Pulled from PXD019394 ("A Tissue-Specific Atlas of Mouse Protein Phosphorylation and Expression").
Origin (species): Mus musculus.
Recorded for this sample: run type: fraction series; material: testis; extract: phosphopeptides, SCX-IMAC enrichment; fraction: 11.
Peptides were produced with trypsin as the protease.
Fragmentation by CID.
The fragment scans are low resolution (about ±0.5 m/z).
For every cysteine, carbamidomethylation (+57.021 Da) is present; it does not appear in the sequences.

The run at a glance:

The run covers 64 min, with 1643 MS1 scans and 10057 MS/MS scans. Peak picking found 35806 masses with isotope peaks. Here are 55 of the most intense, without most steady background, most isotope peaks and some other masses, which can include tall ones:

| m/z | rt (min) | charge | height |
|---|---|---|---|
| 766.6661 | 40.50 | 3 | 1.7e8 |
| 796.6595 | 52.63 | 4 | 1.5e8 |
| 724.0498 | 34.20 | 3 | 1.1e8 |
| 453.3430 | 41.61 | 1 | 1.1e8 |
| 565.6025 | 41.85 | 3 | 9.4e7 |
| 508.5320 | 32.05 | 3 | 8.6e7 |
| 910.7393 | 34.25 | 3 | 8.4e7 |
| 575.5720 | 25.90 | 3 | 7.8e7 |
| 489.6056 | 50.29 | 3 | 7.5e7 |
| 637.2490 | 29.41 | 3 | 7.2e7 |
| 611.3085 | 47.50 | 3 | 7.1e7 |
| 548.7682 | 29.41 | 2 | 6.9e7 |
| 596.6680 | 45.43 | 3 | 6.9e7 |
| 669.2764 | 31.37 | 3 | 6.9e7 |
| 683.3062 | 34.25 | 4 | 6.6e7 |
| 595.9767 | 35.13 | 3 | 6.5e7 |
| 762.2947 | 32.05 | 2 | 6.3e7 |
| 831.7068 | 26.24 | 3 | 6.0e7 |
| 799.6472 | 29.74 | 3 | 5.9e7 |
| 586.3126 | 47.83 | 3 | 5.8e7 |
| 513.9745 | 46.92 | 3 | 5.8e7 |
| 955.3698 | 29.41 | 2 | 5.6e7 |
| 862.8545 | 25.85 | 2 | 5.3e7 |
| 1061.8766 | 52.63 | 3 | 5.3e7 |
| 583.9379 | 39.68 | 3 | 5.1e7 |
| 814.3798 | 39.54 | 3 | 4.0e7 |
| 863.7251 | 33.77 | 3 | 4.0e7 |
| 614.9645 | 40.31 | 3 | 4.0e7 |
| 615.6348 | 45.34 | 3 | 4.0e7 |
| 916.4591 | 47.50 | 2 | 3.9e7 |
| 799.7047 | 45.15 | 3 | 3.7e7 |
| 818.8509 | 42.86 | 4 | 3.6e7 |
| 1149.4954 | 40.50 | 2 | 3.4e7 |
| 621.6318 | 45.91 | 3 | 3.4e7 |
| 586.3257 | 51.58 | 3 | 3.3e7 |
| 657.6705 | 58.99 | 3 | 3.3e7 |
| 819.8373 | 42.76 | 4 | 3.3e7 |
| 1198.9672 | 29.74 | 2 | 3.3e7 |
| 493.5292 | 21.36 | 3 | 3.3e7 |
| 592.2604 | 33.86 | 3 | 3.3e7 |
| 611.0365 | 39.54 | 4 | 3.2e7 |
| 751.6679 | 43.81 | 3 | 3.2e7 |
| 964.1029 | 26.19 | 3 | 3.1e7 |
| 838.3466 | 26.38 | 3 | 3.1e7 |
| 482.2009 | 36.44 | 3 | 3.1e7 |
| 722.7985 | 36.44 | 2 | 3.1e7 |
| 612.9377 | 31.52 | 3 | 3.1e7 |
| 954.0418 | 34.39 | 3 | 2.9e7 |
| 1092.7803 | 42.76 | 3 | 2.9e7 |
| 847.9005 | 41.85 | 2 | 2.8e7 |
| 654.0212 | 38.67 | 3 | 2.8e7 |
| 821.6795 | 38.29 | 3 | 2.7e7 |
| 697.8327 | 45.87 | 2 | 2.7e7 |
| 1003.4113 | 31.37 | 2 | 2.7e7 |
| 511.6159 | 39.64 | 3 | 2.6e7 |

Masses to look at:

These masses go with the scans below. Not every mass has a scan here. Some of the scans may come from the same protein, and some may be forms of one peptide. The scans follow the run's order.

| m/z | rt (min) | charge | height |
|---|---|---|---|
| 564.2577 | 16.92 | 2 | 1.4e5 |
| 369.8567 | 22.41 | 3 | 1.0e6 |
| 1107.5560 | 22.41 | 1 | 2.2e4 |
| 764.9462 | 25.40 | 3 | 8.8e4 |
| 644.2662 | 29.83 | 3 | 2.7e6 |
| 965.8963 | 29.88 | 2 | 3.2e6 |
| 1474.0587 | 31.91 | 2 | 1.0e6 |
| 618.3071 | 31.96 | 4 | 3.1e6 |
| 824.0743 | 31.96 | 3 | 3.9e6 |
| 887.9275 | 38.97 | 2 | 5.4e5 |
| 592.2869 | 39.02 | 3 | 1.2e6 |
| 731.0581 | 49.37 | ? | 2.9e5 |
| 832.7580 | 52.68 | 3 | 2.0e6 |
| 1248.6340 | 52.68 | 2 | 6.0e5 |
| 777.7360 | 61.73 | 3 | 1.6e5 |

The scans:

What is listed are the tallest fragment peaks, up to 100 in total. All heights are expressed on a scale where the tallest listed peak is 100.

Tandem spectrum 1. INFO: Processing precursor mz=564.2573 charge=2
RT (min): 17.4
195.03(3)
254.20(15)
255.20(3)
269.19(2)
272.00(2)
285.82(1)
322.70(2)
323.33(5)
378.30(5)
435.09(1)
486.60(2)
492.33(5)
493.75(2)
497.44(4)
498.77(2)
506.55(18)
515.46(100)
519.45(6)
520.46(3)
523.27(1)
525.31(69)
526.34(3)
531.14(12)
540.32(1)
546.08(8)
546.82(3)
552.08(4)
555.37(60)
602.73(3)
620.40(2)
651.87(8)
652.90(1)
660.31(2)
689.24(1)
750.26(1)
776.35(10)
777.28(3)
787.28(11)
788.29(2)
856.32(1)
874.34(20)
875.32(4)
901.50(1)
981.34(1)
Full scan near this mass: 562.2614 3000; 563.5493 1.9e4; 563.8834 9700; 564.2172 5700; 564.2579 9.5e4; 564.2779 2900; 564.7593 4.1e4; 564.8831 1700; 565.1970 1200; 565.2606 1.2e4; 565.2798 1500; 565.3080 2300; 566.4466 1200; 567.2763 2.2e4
Leading candidate: not identified

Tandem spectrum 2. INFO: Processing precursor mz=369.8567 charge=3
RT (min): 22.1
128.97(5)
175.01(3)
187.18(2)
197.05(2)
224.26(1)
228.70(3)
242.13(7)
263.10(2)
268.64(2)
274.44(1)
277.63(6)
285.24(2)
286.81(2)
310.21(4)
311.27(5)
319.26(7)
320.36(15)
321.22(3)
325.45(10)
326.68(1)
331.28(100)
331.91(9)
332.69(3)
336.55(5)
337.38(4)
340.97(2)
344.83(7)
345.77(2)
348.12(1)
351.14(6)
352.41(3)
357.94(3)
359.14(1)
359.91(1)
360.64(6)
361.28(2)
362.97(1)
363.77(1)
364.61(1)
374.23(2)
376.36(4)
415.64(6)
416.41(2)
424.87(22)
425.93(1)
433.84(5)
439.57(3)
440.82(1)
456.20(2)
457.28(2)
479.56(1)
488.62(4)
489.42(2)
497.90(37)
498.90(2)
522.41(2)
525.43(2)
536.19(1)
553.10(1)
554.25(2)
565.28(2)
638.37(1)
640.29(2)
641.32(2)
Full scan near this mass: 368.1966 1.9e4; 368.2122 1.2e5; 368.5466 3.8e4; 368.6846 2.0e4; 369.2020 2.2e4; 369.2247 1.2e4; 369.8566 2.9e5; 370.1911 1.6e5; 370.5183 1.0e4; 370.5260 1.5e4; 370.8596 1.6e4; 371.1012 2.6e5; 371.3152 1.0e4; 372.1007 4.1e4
Leading candidate: LKQPST[+79.9663]PTR - fairly confident, 95%
Source protein: Dual specificity mitogen-activated protein kinase kinase 2 (Map2k2, Q63932)
Marked peaks: y1+ (175.01); y4-H3PO4++ (228.70); b2+ (242.13); b6-H3PO4++ (319.26); y7-H2O++ (424.87); y7++ (433.84); y8++ (497.90)

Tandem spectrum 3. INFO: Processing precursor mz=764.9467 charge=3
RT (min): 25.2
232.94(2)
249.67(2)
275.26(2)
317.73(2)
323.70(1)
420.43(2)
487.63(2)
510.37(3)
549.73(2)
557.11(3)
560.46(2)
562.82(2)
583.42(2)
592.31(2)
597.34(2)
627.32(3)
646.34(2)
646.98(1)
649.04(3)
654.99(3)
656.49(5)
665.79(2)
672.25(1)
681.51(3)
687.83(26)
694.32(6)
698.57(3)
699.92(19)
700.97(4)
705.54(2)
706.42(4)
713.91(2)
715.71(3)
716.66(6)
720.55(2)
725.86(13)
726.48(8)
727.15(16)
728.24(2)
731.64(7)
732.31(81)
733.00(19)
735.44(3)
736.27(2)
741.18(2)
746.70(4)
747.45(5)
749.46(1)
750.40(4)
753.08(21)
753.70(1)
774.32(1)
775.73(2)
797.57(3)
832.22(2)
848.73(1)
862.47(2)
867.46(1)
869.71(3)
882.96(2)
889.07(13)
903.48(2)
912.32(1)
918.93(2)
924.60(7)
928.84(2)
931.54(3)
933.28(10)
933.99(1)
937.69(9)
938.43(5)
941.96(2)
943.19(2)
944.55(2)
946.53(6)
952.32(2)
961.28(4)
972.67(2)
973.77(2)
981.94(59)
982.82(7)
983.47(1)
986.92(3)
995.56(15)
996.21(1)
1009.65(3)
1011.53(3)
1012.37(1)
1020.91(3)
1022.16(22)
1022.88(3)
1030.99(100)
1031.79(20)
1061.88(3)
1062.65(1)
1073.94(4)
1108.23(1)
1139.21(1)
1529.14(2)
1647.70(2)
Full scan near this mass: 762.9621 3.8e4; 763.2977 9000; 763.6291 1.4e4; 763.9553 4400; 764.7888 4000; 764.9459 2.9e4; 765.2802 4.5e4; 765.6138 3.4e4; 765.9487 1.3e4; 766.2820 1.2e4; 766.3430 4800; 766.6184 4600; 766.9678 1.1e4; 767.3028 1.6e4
Leading candidate: TMADNS[+79.9663]S[+79.9663]DEYEEDNKEKK - tentative, 60%; TMADNS[+79.9663]SDEY[+79.9663]EEDNKEKK - doubtful, 30%; TMADNSS[+79.9663]DEY[+79.9663]EEDNKEKK - doubtful, 5%
Source protein: Intraflagellar transport protein 46 homolog (Ift46, A0A5F8MPR6)
Marked peaks, taking the likeliest candidate: y8++ (510.37); y5+ (646.34); y10++ (656.49); y16+++ (687.83); b6+ (699.92); b6+ 13C (700.97); p-H3PO4+++ (732.31); y12++ (797.57); y14-H3PO4++ (889.07); y14++ (937.69); y15-H3PO4++ (946.53); b16-H3PO4++ (961.28); y16-H3PO4++ or b8+ (981.94); y15++ (995.56); y16-H2O++ (1022.16); y16++ (1030.99); b17++ (1073.94)

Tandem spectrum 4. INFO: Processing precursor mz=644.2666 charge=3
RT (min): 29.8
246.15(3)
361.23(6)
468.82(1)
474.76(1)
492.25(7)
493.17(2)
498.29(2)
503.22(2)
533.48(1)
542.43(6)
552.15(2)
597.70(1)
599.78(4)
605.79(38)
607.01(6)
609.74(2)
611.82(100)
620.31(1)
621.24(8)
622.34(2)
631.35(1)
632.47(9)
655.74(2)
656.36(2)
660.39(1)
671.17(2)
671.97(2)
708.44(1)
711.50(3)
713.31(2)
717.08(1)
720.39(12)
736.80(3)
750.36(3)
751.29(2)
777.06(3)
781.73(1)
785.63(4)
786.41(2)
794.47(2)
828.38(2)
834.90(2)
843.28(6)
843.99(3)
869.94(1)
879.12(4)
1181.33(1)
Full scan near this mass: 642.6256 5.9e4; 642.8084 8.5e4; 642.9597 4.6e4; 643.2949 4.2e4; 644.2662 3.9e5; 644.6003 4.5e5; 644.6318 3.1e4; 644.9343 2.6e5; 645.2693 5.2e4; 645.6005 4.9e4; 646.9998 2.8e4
Leading candidate: RVIENTDGS[+79.9663]EEEMDAR - confident, 99%
Source protein: Myosin-11 (Myh11, O08638)
Marked peaks: y2+ (246.15); y3+ (361.23); y4+ (492.25); y4+ 13C (493.17); b10-H3PO4++ (542.43); y10++ (609.74); p-H3PO4+++ (611.82); y5+ (621.24); y5+ 13C (622.34); b12-H3PO4++ (671.17); b12-H2O++ (711.50); b12++ (720.39); b13-H3PO4++ (736.80); y6+ (750.36); y6+ 13C (751.29); b14-H3PO4++ (794.47); b7+ (828.38); b14++ (843.28)

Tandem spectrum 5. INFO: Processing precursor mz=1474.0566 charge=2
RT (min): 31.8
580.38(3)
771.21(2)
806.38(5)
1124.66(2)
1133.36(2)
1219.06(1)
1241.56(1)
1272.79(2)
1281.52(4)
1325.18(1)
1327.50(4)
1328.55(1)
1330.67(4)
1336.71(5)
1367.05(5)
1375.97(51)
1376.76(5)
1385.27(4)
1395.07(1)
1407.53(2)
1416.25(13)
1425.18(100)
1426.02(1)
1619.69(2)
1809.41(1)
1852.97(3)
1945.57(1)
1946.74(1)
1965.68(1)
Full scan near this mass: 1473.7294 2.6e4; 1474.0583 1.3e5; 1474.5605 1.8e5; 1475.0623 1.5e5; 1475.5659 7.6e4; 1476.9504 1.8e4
Leading candidate: SAEPTREPGAEAES[+79.9663]GS[+79.9663]ES[+79.9663]EPEPGPGPR - leaning, 65%
Source protein: Protein unc-119 homolog A (Unc119, Q9Z2R6), if the peptide is right
Marked peaks: y6+ (580.38); y8+ (806.38); y11-H3PO4+ (1133.36); y24-H3PO4++ (1281.52); y24++ (1330.67); p-H3PO4++ (1425.18)

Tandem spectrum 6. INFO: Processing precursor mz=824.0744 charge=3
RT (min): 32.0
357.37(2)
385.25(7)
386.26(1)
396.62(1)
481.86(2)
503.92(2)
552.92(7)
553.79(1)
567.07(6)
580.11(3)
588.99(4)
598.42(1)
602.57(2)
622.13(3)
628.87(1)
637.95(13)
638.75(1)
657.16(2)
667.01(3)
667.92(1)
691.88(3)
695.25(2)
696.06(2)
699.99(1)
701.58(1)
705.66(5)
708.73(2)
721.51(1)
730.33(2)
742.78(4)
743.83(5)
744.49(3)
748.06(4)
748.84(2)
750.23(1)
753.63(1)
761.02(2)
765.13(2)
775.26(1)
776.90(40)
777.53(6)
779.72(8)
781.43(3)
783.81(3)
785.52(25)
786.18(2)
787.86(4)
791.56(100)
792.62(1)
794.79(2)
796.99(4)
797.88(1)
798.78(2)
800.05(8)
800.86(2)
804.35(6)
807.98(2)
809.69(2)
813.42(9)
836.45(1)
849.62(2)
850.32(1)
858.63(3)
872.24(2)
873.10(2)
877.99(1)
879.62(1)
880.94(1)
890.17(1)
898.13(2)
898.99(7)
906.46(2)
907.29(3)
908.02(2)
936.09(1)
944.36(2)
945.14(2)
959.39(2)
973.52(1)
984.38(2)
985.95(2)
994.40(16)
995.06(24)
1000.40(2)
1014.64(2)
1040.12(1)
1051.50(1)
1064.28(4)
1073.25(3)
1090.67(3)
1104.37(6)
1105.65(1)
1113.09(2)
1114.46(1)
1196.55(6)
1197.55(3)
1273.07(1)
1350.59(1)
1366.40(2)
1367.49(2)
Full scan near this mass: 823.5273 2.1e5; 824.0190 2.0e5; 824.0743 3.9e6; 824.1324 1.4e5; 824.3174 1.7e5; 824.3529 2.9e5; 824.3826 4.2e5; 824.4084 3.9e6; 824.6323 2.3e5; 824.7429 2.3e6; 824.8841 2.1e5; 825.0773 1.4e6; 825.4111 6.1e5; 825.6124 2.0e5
Leading candidate: VQEQGDQKAPDAVPSRPTT[+79.9663]PLR - leaning, 65%; VQEQGDQKAPDAVPS[+79.9663]RPTTPLR - doubtful, 20%; VQEQGDQKAPDAVPSRPT[+79.9663]TPLR - doubtful, 10%
Source protein: PAS domain containing repressor 1 (Pasd1, J9JI72)
Marked peaks, taking the likeliest candidate: y3+ (385.25); y3+ 13C (386.26); y9-H3PO4++ (503.92); y11-H3PO4++ (588.99); y11++ (637.95); y14-H3PO4++ (730.33); y13++ (743.83); y14++ (779.72); b7+ (785.52); p-H3PO4+++ (791.56); y16-H3PO4++ (858.63); b19-H3PO4++ (994.40); y20-H3PO4++ (1073.25); b11+ (1196.55); b11+ 13C (1197.55)

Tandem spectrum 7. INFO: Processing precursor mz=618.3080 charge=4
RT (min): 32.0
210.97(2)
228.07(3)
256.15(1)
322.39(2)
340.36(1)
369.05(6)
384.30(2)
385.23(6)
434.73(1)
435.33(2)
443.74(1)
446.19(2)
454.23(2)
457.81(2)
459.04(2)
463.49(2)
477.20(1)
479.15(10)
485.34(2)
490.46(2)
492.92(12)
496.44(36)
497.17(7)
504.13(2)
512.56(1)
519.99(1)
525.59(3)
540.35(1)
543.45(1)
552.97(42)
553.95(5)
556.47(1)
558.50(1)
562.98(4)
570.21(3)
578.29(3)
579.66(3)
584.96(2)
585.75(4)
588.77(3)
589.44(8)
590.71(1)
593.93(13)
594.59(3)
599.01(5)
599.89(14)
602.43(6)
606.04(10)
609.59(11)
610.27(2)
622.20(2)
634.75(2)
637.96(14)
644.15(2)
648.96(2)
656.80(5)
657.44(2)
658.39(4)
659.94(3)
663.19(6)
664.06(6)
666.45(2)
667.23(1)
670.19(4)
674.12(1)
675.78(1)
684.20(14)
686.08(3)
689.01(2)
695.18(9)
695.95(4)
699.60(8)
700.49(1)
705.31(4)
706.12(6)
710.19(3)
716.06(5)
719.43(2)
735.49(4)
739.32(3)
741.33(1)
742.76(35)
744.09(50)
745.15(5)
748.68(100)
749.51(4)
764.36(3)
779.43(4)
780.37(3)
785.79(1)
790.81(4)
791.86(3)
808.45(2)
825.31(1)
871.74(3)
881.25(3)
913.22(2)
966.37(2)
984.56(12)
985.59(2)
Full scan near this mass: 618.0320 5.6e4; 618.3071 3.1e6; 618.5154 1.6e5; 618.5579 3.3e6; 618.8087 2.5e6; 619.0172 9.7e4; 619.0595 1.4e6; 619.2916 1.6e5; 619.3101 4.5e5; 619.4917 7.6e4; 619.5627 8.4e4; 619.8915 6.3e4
Leading candidate: VQEQGDQKAPDAVPSRPTT[+79.9663]PLR - leaning, 70%; VQEQGDQKAPDAVPSRPT[+79.9663]TPLR - doubtful, 20%; VQEQGDQKAPDAVPS[+79.9663]RPTTPLR - doubtful, 10%
Source protein: PAS domain containing repressor 1 (Pasd1, J9JI72)
Marked peaks, taking the likeliest candidate: b2+ (228.07); y3+ (385.23); b9++ (492.92); y13+++ (496.44); y9++ (552.97); p-H3PO4++++ (593.93); y11++ (637.96); b13++ (684.20); y13-H3PO4++ or y12++ (695.18); y19-H2O+++ (699.60); y13++ (744.09); y20+++ (748.68); y6+ (764.36); y14++ (779.43); b9+ (984.56); b9+ 13C (985.59)

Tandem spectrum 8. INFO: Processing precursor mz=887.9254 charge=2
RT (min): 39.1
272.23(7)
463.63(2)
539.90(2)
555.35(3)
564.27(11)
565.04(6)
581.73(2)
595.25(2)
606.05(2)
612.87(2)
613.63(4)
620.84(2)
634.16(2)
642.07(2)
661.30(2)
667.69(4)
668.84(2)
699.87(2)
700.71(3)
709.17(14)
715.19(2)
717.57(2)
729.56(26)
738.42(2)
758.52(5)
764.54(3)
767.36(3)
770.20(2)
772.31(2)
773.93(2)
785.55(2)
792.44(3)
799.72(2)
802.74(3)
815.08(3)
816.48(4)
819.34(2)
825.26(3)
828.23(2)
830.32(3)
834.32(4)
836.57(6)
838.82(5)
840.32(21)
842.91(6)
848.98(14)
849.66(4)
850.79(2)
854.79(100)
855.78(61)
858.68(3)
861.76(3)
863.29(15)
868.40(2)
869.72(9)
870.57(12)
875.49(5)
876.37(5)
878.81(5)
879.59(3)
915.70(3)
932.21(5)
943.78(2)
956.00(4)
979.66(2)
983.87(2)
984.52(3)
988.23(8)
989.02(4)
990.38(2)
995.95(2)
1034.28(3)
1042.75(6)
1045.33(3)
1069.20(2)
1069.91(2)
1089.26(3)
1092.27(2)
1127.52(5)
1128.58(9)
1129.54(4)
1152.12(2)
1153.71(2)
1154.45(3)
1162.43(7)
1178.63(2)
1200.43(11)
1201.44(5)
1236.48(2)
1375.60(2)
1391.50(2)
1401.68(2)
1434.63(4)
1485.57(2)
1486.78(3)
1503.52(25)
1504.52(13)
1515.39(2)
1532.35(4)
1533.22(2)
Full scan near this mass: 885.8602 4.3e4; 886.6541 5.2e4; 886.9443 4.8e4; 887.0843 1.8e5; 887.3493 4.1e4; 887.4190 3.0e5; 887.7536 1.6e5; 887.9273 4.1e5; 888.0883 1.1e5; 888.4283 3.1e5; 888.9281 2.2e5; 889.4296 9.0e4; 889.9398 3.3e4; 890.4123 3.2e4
Leading candidate: GMETRPMETEVLEPR - fairly confident, 90%
Source protein: Cleavage stimulation factor subunit 2 tau variant (Cstf2t, Q8C7E9)
Marked peaks: y2+ (272.23); y5-H2O+ (595.25); y12++ (729.56); y7-H2O+ (825.26); b8+ (932.21); b10+ (1162.43); y10+ (1200.43); y10+ 13C (1201.44); b13+ (1503.52); b13+ 13C (1504.52)

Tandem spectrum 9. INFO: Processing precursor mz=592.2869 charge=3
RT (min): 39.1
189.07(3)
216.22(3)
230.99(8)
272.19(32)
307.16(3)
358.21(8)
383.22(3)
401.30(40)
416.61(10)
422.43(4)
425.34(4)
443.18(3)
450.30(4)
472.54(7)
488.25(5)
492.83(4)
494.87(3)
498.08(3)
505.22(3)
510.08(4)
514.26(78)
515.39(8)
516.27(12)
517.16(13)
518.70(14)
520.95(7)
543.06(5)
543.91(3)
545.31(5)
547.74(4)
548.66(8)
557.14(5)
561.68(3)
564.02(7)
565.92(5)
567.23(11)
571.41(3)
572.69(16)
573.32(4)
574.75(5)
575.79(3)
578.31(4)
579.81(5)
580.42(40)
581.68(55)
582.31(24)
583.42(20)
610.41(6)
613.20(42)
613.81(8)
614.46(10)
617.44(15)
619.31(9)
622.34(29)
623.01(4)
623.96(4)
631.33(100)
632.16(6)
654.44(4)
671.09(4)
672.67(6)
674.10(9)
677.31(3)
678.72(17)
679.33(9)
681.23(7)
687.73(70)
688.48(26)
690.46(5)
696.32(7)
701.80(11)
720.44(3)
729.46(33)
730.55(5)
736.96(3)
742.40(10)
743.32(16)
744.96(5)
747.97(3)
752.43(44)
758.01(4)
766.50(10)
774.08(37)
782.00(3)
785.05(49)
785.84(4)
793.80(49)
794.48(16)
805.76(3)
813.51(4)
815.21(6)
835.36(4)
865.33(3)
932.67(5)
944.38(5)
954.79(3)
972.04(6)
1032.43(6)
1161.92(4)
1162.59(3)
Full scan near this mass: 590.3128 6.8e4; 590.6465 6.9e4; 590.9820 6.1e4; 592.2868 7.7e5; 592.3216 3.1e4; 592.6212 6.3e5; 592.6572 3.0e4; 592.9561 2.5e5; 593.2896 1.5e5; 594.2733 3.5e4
Same neutral mass as scan 8, in a different charge state and at about the same time. The peaks in common include scan 8's b10+, y2+ and y12++.
Leading candidate: GMETRPMETEVLEPR - confident, 99%
Source protein: Cleavage stimulation factor subunit 2 tau variant (Cstf2t, Q8C7E9)
Marked peaks: b2+ (189.07); y2+ (272.19); y3-H2O+ (383.22); y3+ (401.30); y4+ (514.26); y4+ 13C (515.39); b9++ (517.16); b10-H2O++ (572.69); b10++ (581.68); y5+ (613.20); b11-H2O++ (622.34); b11++ (631.33); y11++ or b12-H2O++ (678.72); b12++ (687.73); y12++ (729.46); y6+ (742.40); b13-H2O++ (743.32); b13++ (752.43); y13++ (793.80); b10+ (1162.59)

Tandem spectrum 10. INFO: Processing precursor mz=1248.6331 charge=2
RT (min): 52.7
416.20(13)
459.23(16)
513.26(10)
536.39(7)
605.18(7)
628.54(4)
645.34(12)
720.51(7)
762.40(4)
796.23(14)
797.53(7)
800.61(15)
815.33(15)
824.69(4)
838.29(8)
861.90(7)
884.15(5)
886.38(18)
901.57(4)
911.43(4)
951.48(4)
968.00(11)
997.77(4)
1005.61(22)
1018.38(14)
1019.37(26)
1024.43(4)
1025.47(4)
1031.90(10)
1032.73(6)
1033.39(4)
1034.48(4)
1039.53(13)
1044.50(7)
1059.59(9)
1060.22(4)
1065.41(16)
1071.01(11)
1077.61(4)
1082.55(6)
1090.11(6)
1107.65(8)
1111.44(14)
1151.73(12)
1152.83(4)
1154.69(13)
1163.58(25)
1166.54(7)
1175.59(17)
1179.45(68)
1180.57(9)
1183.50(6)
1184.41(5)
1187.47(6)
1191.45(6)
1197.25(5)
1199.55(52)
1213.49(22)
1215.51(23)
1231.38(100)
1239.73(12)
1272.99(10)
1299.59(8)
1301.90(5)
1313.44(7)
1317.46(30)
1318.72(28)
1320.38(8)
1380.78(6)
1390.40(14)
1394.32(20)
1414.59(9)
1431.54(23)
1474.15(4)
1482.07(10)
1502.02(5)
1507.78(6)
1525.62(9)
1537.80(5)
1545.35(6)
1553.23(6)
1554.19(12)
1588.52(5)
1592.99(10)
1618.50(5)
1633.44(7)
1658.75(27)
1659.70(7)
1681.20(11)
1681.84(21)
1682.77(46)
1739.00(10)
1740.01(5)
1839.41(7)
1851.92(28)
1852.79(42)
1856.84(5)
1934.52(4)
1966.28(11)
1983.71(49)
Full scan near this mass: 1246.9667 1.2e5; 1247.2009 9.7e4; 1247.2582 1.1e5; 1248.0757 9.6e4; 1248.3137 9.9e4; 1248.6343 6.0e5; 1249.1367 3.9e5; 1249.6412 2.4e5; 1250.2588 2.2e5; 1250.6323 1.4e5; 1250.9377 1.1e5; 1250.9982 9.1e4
Leading candidate: GIWRPPMINNPNYQGLWSPQK - confident, 99%
Source protein: Calmegin (Clgn, P52194)
Marked peaks: y4+ (459.23); b4+ (513.26); y5+ (645.34); y7+ (815.33); b7+ (838.29); y15-H2O++ (886.38); b8+ (951.48); b17++ (1019.37); b9+ (1065.41); b19++ (1111.44); y19-H2O++ (1154.69); y19++ (1163.58); b20++ (1175.59); b10+ (1179.45); b10+ 13C (1180.57); p-H2O++ (1239.73); y11-H2O+ (1299.59); y11+ (1317.46); b12+ (1390.40); y12-NH3+ (1414.59); y12+ (1431.54); a13+ (1525.62); y14+ (1658.75); y14+ 13C (1659.70); b14+ (1681.84); b16+ (1851.92); y17+ (1983.71)

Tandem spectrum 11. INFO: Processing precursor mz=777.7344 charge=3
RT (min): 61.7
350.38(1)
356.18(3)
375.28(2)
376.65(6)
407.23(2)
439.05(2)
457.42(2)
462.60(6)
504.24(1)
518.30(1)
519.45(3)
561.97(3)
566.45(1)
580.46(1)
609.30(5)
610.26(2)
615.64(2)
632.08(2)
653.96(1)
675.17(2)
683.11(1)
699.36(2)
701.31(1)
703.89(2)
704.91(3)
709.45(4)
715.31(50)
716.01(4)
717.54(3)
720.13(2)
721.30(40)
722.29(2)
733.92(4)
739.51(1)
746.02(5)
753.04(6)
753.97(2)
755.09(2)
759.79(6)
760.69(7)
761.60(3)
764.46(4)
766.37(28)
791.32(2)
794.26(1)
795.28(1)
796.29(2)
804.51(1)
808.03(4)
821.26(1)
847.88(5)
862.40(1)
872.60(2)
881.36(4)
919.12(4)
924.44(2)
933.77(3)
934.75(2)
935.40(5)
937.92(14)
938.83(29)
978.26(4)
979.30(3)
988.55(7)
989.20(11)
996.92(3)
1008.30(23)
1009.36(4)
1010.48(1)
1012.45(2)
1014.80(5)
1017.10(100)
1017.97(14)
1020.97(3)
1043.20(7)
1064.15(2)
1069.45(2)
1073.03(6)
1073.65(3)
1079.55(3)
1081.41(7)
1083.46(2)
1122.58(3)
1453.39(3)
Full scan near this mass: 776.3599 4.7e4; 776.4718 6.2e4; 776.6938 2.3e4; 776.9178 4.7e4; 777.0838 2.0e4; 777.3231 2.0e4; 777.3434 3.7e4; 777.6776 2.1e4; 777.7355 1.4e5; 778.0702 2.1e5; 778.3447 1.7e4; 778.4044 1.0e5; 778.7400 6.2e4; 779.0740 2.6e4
Leading candidate: GLQGTNQQLEEALKQLFEER - confident, 99%
Source protein: Guanosine-3',5'-bis(diphosphate) 3'-pyrophosphohydrolase MESH1 (Hddc3, Q9D114)
Marked peaks: b4+ (356.18); y10++ (632.08); b7+ (699.36); y18-H2O+++ (715.31); y18+++ (721.30); y15++ (937.92); y16++ (988.55); y17-H2O++ (1008.30); b18++ (1014.80); y17++ (1017.10); b10+ (1069.45)

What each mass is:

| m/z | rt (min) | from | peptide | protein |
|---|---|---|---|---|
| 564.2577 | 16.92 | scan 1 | unlabelled | - |
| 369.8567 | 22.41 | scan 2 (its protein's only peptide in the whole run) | LKQPST[+79.9663]PTR | Map2k2 (rests on one peptide) |
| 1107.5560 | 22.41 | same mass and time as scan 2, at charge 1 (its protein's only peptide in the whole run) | LKQPST[+79.9663]PTR | Map2k2 (rests on one peptide) |
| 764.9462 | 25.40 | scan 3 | TMADNS[+79.9663]S[+79.9663]DEYEEDNKEKK (site uncertain) | Ift46 |
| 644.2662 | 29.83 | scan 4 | RVIENTDGS[+79.9663]EEEMDAR | Myh11 |
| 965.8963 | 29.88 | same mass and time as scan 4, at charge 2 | RVIENTDGS[+79.9663]EEEMDAR | Myh11 |
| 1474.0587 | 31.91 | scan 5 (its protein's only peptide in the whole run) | SAEPTREPGAEAES[+79.9663]GS[+79.9663]ES[+79.9663]EPEPGPGPR (uncertain) | Unc119, if the peptide is right (rests on one peptide) |
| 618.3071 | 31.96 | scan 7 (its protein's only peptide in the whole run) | VQEQGDQKAPDAVPSRPTT[+79.9663]PLR (site uncertain) | Pasd1 (rests on one peptide) |
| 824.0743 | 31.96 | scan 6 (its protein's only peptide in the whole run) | VQEQGDQKAPDAVPSRPTT[+79.9663]PLR (site uncertain) | Pasd1 (rests on one peptide) |
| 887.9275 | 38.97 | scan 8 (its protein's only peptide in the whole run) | GMETRPMETEVLEPR | Cstf2t (rests on one peptide) |
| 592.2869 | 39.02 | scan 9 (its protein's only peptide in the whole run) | GMETRPMETEVLEPR | Cstf2t (rests on one peptide) |
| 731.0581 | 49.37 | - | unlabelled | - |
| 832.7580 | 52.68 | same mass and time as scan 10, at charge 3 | GIWRPPMINNPNYQGLWSPQK | Clgn |
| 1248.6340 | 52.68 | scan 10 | GIWRPPMINNPNYQGLWSPQK | Clgn |
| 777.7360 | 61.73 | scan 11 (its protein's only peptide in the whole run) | GLQGTNQQLEEALKQLFEER | Hddc3 (rests on one peptide) |